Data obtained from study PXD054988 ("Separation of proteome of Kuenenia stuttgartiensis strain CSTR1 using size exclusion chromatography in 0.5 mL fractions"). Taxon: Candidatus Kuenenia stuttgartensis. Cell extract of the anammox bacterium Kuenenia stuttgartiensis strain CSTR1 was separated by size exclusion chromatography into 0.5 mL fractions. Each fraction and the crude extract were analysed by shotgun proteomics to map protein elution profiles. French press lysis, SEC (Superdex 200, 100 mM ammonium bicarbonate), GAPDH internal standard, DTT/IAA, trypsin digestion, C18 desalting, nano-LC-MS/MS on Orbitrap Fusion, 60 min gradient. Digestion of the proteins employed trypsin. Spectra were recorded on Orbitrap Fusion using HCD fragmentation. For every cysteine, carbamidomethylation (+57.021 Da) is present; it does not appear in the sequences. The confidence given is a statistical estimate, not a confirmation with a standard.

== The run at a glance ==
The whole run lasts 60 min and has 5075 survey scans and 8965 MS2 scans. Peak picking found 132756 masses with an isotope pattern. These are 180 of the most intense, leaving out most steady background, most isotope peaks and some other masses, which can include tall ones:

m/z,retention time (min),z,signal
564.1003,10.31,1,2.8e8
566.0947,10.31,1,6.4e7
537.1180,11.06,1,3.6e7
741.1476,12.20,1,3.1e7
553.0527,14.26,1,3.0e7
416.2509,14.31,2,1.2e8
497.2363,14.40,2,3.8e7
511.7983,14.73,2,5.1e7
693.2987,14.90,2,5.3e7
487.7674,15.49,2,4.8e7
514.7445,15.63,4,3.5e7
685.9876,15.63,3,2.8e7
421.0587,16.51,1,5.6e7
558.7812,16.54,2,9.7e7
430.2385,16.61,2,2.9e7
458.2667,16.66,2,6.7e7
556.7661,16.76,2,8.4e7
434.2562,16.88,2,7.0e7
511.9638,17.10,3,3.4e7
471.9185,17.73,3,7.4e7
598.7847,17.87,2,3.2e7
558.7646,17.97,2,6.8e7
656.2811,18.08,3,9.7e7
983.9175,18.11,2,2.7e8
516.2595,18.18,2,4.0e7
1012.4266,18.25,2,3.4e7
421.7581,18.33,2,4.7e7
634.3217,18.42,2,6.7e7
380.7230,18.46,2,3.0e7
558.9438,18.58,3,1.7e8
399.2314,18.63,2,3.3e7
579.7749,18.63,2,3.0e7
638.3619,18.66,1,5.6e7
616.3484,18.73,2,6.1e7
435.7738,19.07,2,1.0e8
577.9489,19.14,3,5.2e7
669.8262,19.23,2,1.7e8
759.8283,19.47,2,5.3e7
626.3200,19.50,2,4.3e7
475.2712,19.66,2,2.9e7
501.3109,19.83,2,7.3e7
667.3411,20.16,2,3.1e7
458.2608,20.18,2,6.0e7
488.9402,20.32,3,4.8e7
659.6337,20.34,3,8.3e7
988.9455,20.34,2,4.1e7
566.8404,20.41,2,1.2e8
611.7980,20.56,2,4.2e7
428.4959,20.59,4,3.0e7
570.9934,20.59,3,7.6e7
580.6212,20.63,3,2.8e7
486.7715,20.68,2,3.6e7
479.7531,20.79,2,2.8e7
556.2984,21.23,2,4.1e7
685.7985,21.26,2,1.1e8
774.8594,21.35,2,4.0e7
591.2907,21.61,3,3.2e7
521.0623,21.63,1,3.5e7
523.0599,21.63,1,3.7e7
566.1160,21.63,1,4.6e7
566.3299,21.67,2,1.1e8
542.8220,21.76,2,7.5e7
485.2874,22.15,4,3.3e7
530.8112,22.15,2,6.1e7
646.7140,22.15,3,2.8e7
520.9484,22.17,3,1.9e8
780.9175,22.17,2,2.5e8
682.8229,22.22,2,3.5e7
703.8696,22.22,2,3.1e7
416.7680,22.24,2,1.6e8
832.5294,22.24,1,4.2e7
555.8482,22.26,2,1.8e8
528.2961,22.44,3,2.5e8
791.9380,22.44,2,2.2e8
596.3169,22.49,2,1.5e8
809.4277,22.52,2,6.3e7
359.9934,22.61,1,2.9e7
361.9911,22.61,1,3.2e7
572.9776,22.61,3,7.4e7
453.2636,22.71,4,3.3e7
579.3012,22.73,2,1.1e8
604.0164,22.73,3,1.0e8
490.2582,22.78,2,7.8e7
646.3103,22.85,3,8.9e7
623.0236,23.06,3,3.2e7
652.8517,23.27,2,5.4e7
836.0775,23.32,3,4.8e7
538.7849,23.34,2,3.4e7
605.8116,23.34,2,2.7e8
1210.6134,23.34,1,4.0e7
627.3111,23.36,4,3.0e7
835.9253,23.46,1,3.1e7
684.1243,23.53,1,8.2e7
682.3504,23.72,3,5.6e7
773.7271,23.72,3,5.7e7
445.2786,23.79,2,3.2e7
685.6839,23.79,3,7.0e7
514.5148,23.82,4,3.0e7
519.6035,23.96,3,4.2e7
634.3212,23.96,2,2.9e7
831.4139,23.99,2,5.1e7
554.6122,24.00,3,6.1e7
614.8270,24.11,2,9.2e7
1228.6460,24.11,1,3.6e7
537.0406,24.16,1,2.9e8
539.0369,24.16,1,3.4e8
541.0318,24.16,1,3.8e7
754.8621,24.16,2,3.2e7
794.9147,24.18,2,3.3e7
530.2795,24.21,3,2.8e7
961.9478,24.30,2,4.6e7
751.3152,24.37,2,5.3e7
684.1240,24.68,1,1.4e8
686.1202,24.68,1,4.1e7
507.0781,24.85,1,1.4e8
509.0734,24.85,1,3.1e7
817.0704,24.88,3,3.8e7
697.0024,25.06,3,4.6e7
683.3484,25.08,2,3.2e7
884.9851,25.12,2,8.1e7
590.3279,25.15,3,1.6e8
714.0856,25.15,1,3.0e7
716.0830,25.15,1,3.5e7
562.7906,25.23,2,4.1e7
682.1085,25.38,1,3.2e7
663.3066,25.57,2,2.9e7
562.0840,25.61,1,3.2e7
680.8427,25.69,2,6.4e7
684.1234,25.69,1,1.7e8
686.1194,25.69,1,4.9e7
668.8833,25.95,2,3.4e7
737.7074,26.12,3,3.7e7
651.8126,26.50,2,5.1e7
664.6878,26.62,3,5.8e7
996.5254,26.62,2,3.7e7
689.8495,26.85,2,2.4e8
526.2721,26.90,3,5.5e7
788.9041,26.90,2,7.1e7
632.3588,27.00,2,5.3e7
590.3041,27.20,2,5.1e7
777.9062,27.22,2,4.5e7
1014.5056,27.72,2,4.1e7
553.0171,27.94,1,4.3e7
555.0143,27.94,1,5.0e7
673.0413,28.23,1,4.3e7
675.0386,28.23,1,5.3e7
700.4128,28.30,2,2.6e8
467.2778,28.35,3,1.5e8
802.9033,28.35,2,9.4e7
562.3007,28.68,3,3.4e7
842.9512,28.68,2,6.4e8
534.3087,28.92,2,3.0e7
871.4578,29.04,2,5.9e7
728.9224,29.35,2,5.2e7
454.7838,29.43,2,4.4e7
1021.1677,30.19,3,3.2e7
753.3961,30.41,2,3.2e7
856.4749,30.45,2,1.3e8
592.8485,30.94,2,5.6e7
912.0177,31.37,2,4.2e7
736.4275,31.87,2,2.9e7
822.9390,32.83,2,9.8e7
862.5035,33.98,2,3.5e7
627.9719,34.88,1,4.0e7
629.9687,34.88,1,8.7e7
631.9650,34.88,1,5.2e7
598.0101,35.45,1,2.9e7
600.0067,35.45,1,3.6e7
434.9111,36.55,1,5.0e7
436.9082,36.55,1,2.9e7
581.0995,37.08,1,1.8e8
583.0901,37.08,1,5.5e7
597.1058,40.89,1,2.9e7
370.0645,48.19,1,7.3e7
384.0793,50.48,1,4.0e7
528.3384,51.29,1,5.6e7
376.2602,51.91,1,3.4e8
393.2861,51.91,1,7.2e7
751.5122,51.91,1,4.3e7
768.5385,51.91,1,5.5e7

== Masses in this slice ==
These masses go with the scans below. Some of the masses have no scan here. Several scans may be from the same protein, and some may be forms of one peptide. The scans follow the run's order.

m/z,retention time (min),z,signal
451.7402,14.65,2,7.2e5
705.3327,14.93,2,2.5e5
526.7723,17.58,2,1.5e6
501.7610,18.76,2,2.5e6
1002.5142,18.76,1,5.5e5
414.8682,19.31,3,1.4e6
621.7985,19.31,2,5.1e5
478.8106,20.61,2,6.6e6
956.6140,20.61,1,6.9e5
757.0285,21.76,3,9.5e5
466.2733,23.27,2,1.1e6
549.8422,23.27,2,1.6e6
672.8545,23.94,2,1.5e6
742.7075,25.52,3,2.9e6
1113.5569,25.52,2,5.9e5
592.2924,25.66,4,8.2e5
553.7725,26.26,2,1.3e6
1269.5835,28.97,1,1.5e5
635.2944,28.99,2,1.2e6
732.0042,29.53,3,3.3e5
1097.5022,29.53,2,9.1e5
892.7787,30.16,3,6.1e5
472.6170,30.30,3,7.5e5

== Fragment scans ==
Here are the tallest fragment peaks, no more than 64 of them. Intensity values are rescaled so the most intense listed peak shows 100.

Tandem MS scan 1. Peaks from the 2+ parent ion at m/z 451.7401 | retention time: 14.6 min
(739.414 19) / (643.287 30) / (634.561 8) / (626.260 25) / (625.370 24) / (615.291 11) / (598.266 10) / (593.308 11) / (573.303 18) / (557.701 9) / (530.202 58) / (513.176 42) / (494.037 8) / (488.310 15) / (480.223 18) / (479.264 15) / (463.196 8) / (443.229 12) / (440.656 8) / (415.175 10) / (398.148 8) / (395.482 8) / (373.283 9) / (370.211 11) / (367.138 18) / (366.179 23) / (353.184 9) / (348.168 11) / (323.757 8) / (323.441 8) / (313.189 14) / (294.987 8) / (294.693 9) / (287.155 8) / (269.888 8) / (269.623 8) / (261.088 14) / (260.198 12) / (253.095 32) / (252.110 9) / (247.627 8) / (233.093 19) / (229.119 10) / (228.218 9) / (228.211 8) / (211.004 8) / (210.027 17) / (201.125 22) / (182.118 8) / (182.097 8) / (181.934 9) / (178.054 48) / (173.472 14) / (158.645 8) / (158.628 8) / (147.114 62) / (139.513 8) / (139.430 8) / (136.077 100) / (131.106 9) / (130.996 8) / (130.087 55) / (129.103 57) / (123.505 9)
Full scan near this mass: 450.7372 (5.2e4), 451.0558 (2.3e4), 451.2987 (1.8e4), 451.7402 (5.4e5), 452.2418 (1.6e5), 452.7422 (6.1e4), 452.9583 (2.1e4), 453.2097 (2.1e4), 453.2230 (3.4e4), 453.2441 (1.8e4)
Peak identities: 129.10 (y1-H2O); 130.09 (y1-NH3); 136.08 (imm(Y)); 147.11 (y1); 201.13 (internal-DI-CO); 229.12 (internal-DI); 252.11 (internal-NH); 253.10 (internal-HD); 260.20 (y2); 261.09 (b2-NH3); 313.19 (y5++); 366.18 (internal-HDI); 367.14 (internal-NHD); 370.21 (y6++); 373.28 (y3); 398.15 (b3-NH3); 415.18 (b3); 443.23 (p-NH3++); 479.26 (internal-HDII); 480.22 (internal-NHDI); 488.31 (y4); 513.18 (b4-NH3); 530.20 (b4); 615.29 (a5); 625.37 (y5); 626.26 (b5-NH3); 643.29 (b5); 739.41 (y6)
ID: YNHDIIK - 0.99
Protein: DUF1015 domain-containing protein (KsCSTR_39260, Q1PUL9, Kuenenia stuttgartiensis)

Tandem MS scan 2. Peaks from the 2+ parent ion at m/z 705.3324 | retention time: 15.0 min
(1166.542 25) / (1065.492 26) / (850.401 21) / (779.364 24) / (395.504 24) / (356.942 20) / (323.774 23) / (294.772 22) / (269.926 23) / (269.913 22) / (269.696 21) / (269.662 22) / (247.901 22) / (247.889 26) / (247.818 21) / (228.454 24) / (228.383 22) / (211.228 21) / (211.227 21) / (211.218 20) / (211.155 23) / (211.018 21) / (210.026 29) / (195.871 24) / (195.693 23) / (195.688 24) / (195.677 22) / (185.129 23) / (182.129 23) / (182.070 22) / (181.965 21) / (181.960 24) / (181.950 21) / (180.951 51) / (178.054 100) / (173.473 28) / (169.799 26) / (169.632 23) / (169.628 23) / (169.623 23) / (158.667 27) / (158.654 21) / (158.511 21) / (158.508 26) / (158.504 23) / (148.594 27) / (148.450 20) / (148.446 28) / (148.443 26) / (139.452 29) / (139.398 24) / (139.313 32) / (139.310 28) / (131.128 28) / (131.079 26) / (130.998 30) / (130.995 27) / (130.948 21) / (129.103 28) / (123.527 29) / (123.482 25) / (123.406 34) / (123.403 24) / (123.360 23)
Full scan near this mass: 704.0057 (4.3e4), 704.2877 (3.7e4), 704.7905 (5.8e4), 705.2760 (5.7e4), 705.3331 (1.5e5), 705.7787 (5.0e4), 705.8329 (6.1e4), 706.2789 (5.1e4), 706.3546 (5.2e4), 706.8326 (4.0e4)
Peak identities: 129.10 (y1-H2O); 779.36 (y7); 850.40 (y8); 1065.49 (y10); 1166.54 (y11)
ID: DKTNTAGSMDEIK - 0.90
Protein: Putative diguanylate cyclase (KsCSTR_36420, A0A6G7GU86, Kuenenia stuttgartiensis)

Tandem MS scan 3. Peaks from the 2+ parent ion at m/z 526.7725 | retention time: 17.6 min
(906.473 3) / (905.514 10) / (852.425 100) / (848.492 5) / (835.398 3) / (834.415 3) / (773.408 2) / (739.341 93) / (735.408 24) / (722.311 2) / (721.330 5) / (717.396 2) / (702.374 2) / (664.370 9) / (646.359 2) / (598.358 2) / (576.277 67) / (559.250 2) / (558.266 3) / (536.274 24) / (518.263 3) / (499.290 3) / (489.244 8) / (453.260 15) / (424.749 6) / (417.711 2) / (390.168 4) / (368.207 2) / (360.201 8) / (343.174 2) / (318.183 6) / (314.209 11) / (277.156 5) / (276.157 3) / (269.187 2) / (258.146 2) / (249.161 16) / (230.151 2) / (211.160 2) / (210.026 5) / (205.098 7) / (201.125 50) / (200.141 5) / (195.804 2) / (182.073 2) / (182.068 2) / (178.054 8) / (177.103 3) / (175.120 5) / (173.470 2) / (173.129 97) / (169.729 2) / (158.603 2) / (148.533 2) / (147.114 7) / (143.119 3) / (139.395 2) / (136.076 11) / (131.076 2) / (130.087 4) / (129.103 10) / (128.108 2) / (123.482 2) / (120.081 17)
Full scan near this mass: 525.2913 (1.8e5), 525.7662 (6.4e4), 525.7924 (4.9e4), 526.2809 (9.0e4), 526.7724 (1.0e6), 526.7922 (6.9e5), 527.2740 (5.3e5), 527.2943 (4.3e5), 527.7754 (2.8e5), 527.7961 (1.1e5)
Peak identities: 136.08 (imm(Y)); 173.13 (a2); 175.12 (y1); 201.13 (b2); 249.16 (internal-LY-CO); 277.16 (internal-LY); 314.21 (b3); 343.17 (y3-NH3); 360.20 (y3); 417.71 (y7-H2O++); 489.24 (y4); 518.26 (p-NH3++); 558.27 (y5-H2O); 559.25 (y5-NH3); 576.28 (y5); 721.33 (y6-H2O); 722.31 (y6-NH3); 739.34 (y6); 834.42 (y7-H2O); 835.40 (y7-NH3); 852.43 (y7)
ID: SILYSENAR - 0.99
Protein: Tetrapyrrole methylase domain-containing protein (KSMBR1_3632, Q1Q0L1, Kuenenia stuttgartiensis)
Likely co-fragmented peptide: FGIAKPYEK [z=2] - 147.11 (y1); 205.10 (b2); 276.16 (y2); 318.18 (b3); 536.27 (y4); 664.37 (y5); 735.41 (y6); 848.49 (y7); 905.51 (y8); 906.47 (b8)

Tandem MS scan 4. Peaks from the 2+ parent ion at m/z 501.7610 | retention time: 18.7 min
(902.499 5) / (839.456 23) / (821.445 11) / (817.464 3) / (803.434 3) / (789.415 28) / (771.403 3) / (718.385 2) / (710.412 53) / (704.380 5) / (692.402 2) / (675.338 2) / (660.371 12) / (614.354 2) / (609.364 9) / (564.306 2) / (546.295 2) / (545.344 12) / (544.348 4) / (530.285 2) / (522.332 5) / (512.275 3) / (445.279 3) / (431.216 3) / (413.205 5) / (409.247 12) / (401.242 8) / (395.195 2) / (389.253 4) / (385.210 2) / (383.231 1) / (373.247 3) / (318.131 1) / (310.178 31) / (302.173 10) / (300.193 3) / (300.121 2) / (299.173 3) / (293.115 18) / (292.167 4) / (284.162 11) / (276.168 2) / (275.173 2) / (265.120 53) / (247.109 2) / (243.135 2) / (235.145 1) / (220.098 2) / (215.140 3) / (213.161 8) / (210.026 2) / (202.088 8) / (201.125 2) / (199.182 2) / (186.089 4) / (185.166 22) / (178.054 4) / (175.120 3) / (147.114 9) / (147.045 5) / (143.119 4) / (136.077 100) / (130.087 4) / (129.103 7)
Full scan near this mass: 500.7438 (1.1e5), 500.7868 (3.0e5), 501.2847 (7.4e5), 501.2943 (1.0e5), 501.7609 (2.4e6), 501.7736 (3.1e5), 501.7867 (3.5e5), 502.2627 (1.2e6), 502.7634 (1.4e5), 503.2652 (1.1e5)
Peak identities: 129.10 (y1-H2O); 130.09 (y1-NH3); 136.08 (imm(Y)); 147.11 (y1); 201.13 (internal-SL); 265.12 (a2); 284.16 (internal-TSL-H2O); 292.17 (y2-H2O); 293.12 (b2); 300.12 (internal-ETS-H2O); 300.19 (internal-SLV); 302.17 (internal-TSL); 310.18 (y2); 318.13 (internal-ETS); 401.24 (internal-TSLV); 409.25 (y3); 431.22 (internal-ETSL); 522.33 (y4); 609.36 (y5); 675.34 (b6-H2O); 692.40 (y6-H2O); 710.41 (y6); 821.45 (y7-H2O); 839.46 (y7)
ID: YETSLVYK - 0.99
Protein: DUF1015 domain-containing protein (KsCSTR_39260, Q1PUL9, Kuenenia stuttgartiensis)
Likely co-fragmented peptide: VLEDGVITR [z=2] - 175.12 (y1); 213.16 (b2); 276.17 (y2); 389.25 (y3); 545.34 (y5); 660.37 (y6); 789.42 (y7); 902.50 (y8)

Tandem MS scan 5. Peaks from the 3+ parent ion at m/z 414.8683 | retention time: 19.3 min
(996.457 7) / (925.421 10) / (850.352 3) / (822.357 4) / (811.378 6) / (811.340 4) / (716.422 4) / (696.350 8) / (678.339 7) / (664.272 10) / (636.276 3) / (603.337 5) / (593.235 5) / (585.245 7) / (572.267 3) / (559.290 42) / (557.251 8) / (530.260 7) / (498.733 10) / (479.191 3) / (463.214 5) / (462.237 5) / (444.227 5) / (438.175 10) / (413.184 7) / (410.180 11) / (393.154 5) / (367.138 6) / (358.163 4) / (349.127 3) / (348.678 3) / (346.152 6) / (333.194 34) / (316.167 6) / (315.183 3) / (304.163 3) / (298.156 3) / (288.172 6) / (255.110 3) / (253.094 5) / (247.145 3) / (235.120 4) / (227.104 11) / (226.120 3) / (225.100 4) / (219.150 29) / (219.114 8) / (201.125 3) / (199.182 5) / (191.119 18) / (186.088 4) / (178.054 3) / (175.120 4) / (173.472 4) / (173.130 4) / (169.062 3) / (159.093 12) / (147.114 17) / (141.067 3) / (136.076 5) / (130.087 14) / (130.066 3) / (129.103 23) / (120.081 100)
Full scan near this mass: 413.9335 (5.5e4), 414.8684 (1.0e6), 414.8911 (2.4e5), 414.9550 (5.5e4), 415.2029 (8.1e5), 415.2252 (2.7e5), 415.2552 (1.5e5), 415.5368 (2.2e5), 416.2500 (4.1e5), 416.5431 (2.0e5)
Peak identities: 120.08 (imm(F)); 129.10 (y1-H2O); 130.09 (y1-NH3); 147.11 (y1); 159.09 (imm(W)); 186.09 (internal-AN); 191.12 (internal-FA-CO); 219.11 (internal-FA); 219.15 (a2); 225.10 (internal-DH-CO); 227.10 (internal-PE); 235.12 (internal-HP); 247.15 (b2); 253.09 (internal-DH); 315.18 (y2-H2O); 316.17 (y2-NH3); 333.19 (y2); 348.68 (y5++); 367.14 (internal-NDH); 413.18 (internal-PEW); 438.18 (internal-ANDH); 444.23 (y3-H2O); 462.24 (y3); 463.21 (y7++); 479.19 (internal-DHPE); 498.73 (y8++); 559.29 (y4); 572.27 (y9++); 678.34 (y5-H2O); 696.35 (y5); 811.38 (y6); 925.42 (y7); 996.46 (y8)
ID: VFANDHPEWK - 0.99
Protein: DUF1015 domain-containing protein (KsCSTR_39260, Q1PUL9, Kuenenia stuttgartiensis)

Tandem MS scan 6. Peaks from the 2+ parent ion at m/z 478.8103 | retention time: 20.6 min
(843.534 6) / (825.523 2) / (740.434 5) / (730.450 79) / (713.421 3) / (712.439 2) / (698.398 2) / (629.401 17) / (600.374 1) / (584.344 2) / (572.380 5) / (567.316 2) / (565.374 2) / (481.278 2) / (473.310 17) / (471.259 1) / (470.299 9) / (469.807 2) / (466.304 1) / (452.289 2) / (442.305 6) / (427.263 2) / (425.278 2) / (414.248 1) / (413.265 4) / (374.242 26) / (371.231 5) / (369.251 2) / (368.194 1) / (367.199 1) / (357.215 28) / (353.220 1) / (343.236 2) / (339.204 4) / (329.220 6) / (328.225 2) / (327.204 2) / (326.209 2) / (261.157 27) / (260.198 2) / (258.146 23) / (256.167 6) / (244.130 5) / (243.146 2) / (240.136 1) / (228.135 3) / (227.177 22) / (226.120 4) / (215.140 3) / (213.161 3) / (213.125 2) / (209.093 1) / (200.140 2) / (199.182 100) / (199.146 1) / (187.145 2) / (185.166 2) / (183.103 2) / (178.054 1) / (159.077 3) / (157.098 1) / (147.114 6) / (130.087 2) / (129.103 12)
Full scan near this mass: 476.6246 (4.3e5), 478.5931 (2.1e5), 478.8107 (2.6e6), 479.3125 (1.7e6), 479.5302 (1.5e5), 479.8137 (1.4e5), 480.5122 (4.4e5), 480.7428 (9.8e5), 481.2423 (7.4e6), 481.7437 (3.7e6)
Peak identities: 129.10 (y1-H2O); 130.09 (y1-NH3); 147.11 (y1); 157.10 (internal-GV); 159.08 (internal-TG); 185.17 (internal-VI-CO); 187.15 (internal-IT-CO); 199.15 (internal-VV); 199.18 (a2); 200.14 (internal-IN-CO); 213.16 (internal-VI); 215.14 (internal-IT); 227.18 (b2); 228.14 (internal-IN); 240.14 (internal-TGV-H2O); 243.15 (y2-H2O); 244.13 (y2-NH3); 256.17 (internal-GVV); 258.15 (internal-TGV); 261.16 (y2); 327.20 (internal-VIN); 328.23 (b3); 357.22 (y3-NH3); 369.25 (internal-GVVI); 371.23 (internal-ITGV); 374.24 (y3); 413.27 (y8-H2O++); 466.30 (b5-H2O); 469.81 (p-H2O++); 470.30 (p-NH3++); 473.31 (y4); 565.37 (b6-H2O); 572.38 (y5); 629.40 (y6); 712.44 (y7-H2O); 713.42 (y7-NH3); 730.45 (y7); 825.52 (y8-H2O); 843.53 (y8)
ID: LITGVVINK - 0.99
Protein: DUF1015 domain-containing protein (KsCSTR_39260, Q1PUL9, Kuenenia stuttgartiensis)

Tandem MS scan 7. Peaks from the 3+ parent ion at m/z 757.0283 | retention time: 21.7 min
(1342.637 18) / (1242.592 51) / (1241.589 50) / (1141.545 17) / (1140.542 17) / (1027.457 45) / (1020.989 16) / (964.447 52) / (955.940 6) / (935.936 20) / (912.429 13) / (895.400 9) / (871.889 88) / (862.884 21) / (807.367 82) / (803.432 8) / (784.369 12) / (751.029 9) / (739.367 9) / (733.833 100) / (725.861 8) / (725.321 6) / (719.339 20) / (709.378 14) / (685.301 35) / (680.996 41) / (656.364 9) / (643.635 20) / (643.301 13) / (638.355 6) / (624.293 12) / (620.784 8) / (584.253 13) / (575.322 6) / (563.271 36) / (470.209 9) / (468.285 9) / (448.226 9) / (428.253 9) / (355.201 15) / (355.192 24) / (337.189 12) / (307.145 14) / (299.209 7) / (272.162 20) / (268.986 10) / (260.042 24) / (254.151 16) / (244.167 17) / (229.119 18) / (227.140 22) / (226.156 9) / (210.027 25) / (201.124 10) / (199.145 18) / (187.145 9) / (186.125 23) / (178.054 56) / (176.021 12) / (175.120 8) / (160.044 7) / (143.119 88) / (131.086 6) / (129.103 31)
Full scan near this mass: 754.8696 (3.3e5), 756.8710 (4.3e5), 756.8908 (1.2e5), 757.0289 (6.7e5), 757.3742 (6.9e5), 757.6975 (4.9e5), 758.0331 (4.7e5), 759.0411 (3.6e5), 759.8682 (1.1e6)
Peak identities: 175.12 (y1); 186.13 (internal-GK); 201.12 (a2); 229.12 (b2); 299.21 (internal-LGK); 355.19 (y5++); 428.25 (internal-LGKE); 448.23 (y7++); 563.27 (y9++); 620.78 (y10++); 638.36 (b6-H2O); 643.30 (y16+++); 643.64 (y16+++ iso1); 656.36 (b6); 681.00 (y17+++); 685.30 (y11++); 709.38 (y5); 719.34 (y18+++); 725.32 (y12-NH3++); 733.83 (y12++); 751.03 (p-H2O+++); 803.43 (b7); 807.37 (y13++); 862.88 (y14-H2O++); 871.89 (y14++); 935.94 (y15++); 955.94 (y16-NH3++); 964.45 (y16++); 1020.99 (y17++)
ID: LDLGKEFPEDTEADNRYTR - 0.99
Protein: DUF1015 domain-containing protein (KsCSTR_39260, Q1PUL9, Kuenenia stuttgartiensis)

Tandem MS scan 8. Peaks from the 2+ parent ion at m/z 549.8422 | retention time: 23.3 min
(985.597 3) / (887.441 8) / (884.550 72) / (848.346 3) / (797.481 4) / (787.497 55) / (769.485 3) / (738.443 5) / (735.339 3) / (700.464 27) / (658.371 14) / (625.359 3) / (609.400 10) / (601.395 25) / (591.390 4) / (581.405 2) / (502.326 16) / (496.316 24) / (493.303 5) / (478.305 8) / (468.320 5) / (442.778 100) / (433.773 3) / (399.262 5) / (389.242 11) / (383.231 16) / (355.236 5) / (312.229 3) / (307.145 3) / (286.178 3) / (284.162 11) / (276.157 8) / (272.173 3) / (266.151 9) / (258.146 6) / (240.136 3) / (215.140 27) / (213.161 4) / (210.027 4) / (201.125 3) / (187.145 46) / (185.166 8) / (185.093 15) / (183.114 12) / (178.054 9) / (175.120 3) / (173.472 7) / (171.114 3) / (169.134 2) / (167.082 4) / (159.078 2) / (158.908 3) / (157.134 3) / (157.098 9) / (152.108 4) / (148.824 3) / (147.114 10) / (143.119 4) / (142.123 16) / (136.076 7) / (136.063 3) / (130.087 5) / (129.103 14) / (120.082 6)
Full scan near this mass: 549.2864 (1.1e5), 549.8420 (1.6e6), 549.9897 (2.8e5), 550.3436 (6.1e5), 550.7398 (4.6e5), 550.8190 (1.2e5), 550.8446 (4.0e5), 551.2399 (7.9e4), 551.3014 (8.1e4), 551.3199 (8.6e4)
Peak identities: 129.10 (y1-H2O); 130.09 (y1-NH3); 147.11 (y1); 157.10 (internal-PS-CO); 167.08 (internal-PS-H2O); 185.09 (internal-PS); 185.17 (internal-VL-CO); 187.15 (a2); 213.16 (internal-VL); 215.14 (b2); 258.15 (y2-H2O); 266.15 (internal-PSV-H2O); 276.16 (y2); 284.16 (internal-PSV); 286.18 (internal-SVV); 312.23 (internal-VVL); 383.23 (internal-PSVV); 389.24 (y3); 399.26 (internal-SVVL); 433.77 (y8-H2O++); 442.78 (y8++); 493.30 (y9++); 496.32 (internal-PSVVL); 502.33 (y4); 601.40 (y5); 609.40 (internal-PSVVLI); 700.46 (y6); 769.49 (y7-H2O); 787.50 (y7); 884.55 (y8); 985.60 (y9)
ID: ITPSVVLIEK - 0.99
Protein: Strongly similar to molecular chaperone DnaK (dnaK_2, A0A2C9CEZ6, Kuenenia stuttgartiensis)

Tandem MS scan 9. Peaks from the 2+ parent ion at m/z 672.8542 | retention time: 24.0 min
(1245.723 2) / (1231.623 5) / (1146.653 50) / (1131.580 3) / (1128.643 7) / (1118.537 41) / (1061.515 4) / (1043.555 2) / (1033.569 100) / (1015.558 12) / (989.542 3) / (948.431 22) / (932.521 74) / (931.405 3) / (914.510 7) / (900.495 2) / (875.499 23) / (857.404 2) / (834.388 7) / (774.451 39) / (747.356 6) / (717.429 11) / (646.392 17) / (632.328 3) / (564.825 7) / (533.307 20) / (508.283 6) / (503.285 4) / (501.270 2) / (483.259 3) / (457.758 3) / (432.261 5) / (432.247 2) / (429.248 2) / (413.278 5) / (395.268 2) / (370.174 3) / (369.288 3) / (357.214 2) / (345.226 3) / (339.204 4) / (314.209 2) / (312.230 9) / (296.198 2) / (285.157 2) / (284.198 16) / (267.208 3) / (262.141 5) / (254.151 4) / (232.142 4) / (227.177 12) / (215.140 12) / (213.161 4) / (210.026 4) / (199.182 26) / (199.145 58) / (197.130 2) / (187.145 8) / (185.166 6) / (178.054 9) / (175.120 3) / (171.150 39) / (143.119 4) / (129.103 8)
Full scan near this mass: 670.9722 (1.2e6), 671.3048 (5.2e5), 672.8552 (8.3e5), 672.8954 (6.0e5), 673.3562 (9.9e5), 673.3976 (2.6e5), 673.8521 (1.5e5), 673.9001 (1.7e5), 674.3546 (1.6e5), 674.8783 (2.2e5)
Peak identities: 199.18 (a2); 227.18 (b2); 262.14 (y2); 284.20 (b3); 285.16 (internal-GIN); 357.21 (y3-H2O); 432.25 (y4); 503.29 (y5); 632.33 (y6); 747.36 (y7); 834.39 (y8); 931.41 (y9-NH3); 948.43 (y9); 1061.52 (y10); 1118.54 (y11); 1231.62 (y12)
ID: ILGINSDEAGLKD - 0.99
Protein: DUF1015 domain-containing protein (KsCSTR_39260, Q1PUL9, Kuenenia stuttgartiensis)

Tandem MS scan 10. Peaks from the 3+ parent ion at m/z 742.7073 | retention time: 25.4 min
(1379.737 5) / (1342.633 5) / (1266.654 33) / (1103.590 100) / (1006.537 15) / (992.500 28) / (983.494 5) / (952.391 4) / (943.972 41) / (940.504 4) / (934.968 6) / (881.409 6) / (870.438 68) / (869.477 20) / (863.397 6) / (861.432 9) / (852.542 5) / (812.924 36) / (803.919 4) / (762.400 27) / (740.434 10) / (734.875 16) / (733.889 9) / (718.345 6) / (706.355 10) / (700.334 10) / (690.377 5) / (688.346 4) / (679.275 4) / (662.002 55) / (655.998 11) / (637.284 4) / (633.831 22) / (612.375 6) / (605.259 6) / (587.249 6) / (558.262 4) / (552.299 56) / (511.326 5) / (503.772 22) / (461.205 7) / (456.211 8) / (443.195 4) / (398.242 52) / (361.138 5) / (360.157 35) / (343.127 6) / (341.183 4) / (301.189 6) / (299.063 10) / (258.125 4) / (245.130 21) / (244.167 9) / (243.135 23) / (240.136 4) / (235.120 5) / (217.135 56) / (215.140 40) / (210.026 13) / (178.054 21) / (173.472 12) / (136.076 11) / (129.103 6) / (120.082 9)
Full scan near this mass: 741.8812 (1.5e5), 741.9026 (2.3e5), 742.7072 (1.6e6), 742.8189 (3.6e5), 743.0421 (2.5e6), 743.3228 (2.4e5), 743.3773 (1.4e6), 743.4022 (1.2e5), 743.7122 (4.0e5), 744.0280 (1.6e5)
Peak identities: 120.08 (imm(F)); 129.10 (y1-H2O); 136.08 (imm(Y)); 215.14 (a2); 217.14 (internal-PF-CO); 235.12 (internal-PH); 243.14 (b2); 244.17 (y2); 245.13 (internal-PF); 301.19 (y3); 360.16 (internal-PFD); 361.14 (internal-DTGS); 398.24 (y4); 461.21 (internal-PFDT); 503.77 (y9++); 511.33 (y5); 552.30 (y10++); 605.26 (internal-PFDTGS); 612.38 (y6); 633.83 (y11++); 662.00 (y18+++); 690.38 (y12++); 706.36 (internal-PHEQTL); 733.89 (y13++); 740.43 (y7); 762.40 (y14++); 803.92 (y15-H2O++); 812.92 (y15++); 861.43 (y16-H2O++); 869.48 (y8); 870.44 (y16++); 934.97 (y17-H2O++); 943.97 (y17++); 983.49 (y18-H2O++); 992.50 (y18++); 1006.54 (y9); 1103.59 (y10); 1266.65 (y11); 1379.74 (y12)
ID: LEPFDTGSIYPHEQTLPGPK - 0.99
Protein: DUF1015 domain-containing protein (KsCSTR_39260, Q1PUL9, Kuenenia stuttgartiensis)

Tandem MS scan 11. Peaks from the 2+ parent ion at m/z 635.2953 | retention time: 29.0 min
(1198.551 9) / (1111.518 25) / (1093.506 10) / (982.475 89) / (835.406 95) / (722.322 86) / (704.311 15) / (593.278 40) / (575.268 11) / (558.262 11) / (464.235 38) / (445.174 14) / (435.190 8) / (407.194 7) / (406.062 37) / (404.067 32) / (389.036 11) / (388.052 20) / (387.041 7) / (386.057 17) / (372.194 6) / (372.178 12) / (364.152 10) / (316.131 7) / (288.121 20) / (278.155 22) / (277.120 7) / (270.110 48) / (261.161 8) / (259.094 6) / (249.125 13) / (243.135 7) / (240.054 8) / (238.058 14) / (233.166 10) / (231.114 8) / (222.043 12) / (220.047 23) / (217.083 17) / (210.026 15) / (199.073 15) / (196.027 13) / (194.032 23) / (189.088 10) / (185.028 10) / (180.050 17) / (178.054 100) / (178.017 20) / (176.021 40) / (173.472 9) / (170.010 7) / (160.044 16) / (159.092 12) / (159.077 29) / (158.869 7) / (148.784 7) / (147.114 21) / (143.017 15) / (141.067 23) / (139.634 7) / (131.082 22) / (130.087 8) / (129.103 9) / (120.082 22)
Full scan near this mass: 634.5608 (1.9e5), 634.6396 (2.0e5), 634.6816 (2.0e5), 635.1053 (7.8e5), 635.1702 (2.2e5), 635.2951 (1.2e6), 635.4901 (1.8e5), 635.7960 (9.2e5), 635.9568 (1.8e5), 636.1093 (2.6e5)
Peak identities: 120.08 (imm(F)); 129.10 (y1-H2O); 130.09 (y1-NH3); 131.08 (a2); 141.07 (b2-H2O); 147.11 (y1); 159.08 (b2); 159.09 (imm(W)); 189.09 (internal-SE-CO); 199.07 (internal-SE-H2O); 217.08 (internal-SE); 233.17 (internal-FL-CO); 243.14 (internal-LE); 249.13 (internal-EF-CO); 259.09 (internal-EE); 261.16 (internal-FL); 270.11 (b3-H2O); 277.12 (internal-EF); 278.16 (y2); 288.12 (b3); 316.13 (internal-EW); 364.15 (internal-SEF); 372.18 (internal-LEE); 407.19 (a4); 435.19 (b4); 445.17 (internal-EEW); 464.24 (y3); 558.26 (internal-LEEW); 575.27 (y4-H2O); 593.28 (y4); 704.31 (y5-H2O); 722.32 (y5); 835.41 (y6); 982.48 (y7); 1093.51 (y8-H2O); 1111.52 (y8); 1198.55 (y9)
ID: ASEFLEEWMK - 0.99
Protein: DUF1015 domain-containing protein (KsCSTR_39260, Q1PUL9, Kuenenia stuttgartiensis)

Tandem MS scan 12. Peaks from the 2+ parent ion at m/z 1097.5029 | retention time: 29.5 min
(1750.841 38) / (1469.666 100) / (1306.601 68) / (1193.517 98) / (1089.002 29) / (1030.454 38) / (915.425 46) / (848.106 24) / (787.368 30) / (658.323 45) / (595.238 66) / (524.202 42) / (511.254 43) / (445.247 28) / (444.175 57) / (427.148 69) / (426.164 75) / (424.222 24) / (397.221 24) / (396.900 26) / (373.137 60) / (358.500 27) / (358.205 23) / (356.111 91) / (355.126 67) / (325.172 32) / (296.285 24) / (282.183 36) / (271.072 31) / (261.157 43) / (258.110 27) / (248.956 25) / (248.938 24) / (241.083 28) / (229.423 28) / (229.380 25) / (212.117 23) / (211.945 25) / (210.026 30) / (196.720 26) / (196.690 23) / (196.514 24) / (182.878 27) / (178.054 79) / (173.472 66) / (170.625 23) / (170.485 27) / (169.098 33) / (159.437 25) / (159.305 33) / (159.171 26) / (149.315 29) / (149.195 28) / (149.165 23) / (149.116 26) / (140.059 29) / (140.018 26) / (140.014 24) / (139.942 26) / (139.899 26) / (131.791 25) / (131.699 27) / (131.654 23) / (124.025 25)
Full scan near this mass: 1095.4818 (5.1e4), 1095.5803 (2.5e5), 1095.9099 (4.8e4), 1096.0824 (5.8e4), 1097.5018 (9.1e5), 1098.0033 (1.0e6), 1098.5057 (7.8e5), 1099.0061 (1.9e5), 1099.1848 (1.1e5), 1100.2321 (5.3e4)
Peak identities: 169.10 (internal-AP); 241.08 (b2-NH3); 258.11 (b2); 261.16 (y3); 282.18 (internal-PAI); 355.13 (b3-H2O); 356.11 (b3-NH3); 373.14 (b3); 424.22 (y4); 426.16 (b4-H2O); 427.15 (b4-NH3); 444.18 (b4); 445.25 (internal-PAIY); 511.25 (y5); 524.20 (b5-NH3); 595.24 (b6-NH3); 658.32 (y6); 787.37 (y7); 915.43 (y8); 1030.45 (y9); 1089.00 (p-NH3++); 1193.52 (y10); 1306.60 (y11); 1469.67 (y12); 1750.84 (y15)
ID: QEDAPAIYIYDQEFSYGGK - 0.99
Protein: DUF1015 domain-containing protein (KsCSTR_39260, Q1PUL9, Kuenenia stuttgartiensis)

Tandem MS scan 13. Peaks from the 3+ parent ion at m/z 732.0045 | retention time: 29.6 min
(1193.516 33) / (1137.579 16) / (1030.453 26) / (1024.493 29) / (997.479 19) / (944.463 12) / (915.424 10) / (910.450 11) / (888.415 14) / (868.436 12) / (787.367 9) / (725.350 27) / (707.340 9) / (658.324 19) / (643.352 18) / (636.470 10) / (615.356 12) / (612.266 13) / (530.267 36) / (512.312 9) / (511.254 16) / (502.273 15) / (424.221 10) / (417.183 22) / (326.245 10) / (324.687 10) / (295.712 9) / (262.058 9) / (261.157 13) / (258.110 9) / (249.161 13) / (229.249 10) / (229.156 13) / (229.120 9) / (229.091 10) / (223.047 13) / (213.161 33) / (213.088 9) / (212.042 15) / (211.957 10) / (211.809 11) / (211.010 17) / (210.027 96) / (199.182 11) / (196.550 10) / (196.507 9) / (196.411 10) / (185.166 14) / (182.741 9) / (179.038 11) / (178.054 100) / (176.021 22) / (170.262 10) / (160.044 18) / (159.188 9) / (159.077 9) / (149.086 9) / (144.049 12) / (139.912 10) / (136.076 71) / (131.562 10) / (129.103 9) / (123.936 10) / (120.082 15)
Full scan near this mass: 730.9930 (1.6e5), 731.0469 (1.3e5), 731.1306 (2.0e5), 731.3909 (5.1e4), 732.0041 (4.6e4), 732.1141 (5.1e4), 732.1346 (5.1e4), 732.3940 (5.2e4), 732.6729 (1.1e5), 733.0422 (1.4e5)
Same neutral mass as scan 12, in a different charge state and at about the same time. Recurring here: scan 12's y3, y4, y5, y6, y7, y8, y9 and y10.
Peak identities: 120.08 (imm(F)); 129.10 (y1-H2O); 136.08 (imm(Y)); 258.11 (b2); 261.16 (y3); 424.22 (y4); 511.25 (y5); 612.27 (b6); 658.32 (y6); 707.34 (b7-H2O); 725.35 (b7); 787.37 (y7); 888.42 (b8); 915.42 (y8); 1030.45 (y9); 1193.52 (y10)
ID: QEDAPAIYIYDQEFSYGGK - 0.99
Protein: DUF1015 domain-containing protein (KsCSTR_39260, Q1PUL9, Kuenenia stuttgartiensis)

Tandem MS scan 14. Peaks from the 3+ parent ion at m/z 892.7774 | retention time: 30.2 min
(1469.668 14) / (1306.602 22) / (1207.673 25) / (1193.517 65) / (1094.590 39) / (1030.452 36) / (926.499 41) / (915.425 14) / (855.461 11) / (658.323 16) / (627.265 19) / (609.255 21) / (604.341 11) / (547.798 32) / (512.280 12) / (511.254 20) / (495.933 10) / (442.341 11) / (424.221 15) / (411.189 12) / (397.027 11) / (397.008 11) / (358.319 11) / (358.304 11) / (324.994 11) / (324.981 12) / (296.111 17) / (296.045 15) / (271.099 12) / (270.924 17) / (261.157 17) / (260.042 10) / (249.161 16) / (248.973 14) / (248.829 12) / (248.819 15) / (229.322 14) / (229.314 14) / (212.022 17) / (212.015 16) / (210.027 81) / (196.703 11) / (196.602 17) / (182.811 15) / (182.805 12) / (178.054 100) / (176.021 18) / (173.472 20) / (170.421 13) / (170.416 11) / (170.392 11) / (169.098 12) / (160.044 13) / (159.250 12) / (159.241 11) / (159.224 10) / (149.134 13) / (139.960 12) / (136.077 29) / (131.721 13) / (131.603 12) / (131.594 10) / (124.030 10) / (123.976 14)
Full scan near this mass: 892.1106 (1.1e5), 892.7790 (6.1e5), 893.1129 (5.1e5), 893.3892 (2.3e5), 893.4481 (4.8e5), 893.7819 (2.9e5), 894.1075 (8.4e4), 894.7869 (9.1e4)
Against scan 13, this peptide measures about 482.32 Da heavier. Recurring here: scan 13's y3, y4, y5, y6, y8, y9 and y10. Moved by the same mass: scan 13's b6 to 1094.59 (b11 here), b7 to 1207.67 (b12 here).
Peak identities: 136.08 (imm(Y)); 261.16 (y3); 424.22 (y4); 511.25 (y5); 512.28 (b10++); 547.80 (b11++); 604.34 (b12++); 658.32 (y6); 855.46 (b8); 915.43 (y8); 926.50 (b9); 1030.45 (y9); 1094.59 (b11); 1193.52 (y10); 1207.67 (b12); 1306.60 (y11); 1469.67 (y12)
ID: AGILKQEDAPAIYIYDQEFSYGGK - 0.99
Protein: DUF1015 domain-containing protein (KsCSTR_39260, Q1PUL9, Kuenenia stuttgartiensis)

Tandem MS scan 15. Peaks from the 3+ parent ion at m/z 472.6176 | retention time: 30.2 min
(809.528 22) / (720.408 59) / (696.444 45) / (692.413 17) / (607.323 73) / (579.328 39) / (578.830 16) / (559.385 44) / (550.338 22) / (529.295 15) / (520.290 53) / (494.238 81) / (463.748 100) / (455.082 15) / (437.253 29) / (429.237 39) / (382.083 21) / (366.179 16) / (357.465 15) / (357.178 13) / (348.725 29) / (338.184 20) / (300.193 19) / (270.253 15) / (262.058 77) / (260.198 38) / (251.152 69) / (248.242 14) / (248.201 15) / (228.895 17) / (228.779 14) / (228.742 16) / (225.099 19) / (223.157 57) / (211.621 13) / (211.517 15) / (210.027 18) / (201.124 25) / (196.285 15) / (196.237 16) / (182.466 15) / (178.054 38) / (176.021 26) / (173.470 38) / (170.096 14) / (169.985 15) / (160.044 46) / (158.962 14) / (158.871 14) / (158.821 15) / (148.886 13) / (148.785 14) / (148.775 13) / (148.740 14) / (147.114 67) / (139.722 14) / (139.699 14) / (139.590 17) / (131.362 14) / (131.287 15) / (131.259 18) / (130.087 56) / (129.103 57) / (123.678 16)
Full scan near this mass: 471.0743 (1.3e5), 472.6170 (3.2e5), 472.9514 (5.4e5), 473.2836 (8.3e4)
Peak identities: 129.10 (y1-H2O); 130.09 (y1-NH3); 147.11 (y1); 201.12 (internal-SI); 223.16 (a2); 225.10 (internal-HS); 251.15 (b2); 260.20 (y2); 300.19 (internal-SIV); 338.18 (a3); 348.73 (y6++); 357.18 (internal-LDAG); 366.18 (b3); 429.24 (b8++); 437.25 (internal-HSIV); 463.75 (b9-H2O++); 494.24 (b5); 520.29 (b10-H2O++); 529.30 (b10++); 559.39 (y5); 578.83 (b11++); 579.33 (a6); 607.32 (b6); 692.41 (a7); 696.44 (y6); 720.41 (b7); 809.53 (y7)
ID: HLDAGILHSIVLK - 0.99
Protein: DUF1015 domain-containing protein (KsCSTR_39260, Q1PUL9, Kuenenia stuttgartiensis)

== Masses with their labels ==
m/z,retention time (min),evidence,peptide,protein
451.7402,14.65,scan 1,YNHDIIK,DUF1015 domain-containing protein (Q1PUL9)
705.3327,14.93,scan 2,DKTNTAGSMDEIK,Putative diguanylate cyclase (A0A6G7GU86)
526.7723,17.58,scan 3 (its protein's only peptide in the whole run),SILYSENAR,Tetrapyrrole methylase domain-containing protein (Q1Q0L1) (rests on one peptide)
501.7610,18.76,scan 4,YETSLVYK,DUF1015 domain-containing protein (Q1PUL9)
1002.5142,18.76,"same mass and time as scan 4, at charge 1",YETSLVYK,DUF1015 domain-containing protein (Q1PUL9)
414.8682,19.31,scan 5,VFANDHPEWK,DUF1015 domain-containing protein (Q1PUL9)
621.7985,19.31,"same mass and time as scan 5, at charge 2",VFANDHPEWK,DUF1015 domain-containing protein (Q1PUL9)
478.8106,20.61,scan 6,LITGVVINK,DUF1015 domain-containing protein (Q1PUL9)
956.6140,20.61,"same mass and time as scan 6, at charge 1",LITGVVINK,DUF1015 domain-containing protein (Q1PUL9)
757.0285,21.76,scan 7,LDLGKEFPEDTEADNRYTR,DUF1015 domain-containing protein (Q1PUL9)
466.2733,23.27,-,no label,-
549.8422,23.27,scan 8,ITPSVVLIEK,Strongly similar to molecular chaperone DnaK (A0A2C9CEZ6)
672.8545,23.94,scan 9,ILGINSDEAGLKD,DUF1015 domain-containing protein (Q1PUL9)
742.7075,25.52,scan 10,LEPFDTGSIYPHEQTLPGPK,DUF1015 domain-containing protein (Q1PUL9)
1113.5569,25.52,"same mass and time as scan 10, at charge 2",LEPFDTGSIYPHEQTLPGPK,DUF1015 domain-containing protein (Q1PUL9)
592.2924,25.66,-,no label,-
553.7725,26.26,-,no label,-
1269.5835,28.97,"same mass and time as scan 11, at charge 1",ASEFLEEWMK,DUF1015 domain-containing protein (Q1PUL9)
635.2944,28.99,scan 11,ASEFLEEWMK,DUF1015 domain-containing protein (Q1PUL9)
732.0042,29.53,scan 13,QEDAPAIYIYDQEFSYGGK,DUF1015 domain-containing protein (Q1PUL9)
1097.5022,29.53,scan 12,QEDAPAIYIYDQEFSYGGK,DUF1015 domain-containing protein (Q1PUL9)
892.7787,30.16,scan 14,AGILKQEDAPAIYIYDQEFSYGGK,DUF1015 domain-containing protein (Q1PUL9)
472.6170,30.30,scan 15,HLDAGILHSIVLK,DUF1015 domain-containing protein (Q1PUL9)

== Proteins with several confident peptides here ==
- Scans 1, 4, 5, 6, 7, 9, 10, 11, 12, 13, 14 and 15: 11 peptides of DUF1015 domain-containing protein (KsCSTR_39260, Q1PUL9, Kuenenia stuttgartiensis). These scans cover residues 12-18, 50-102, 115-134, 218-225, 335-357, 359-371 and 426-434 of its 436 residues.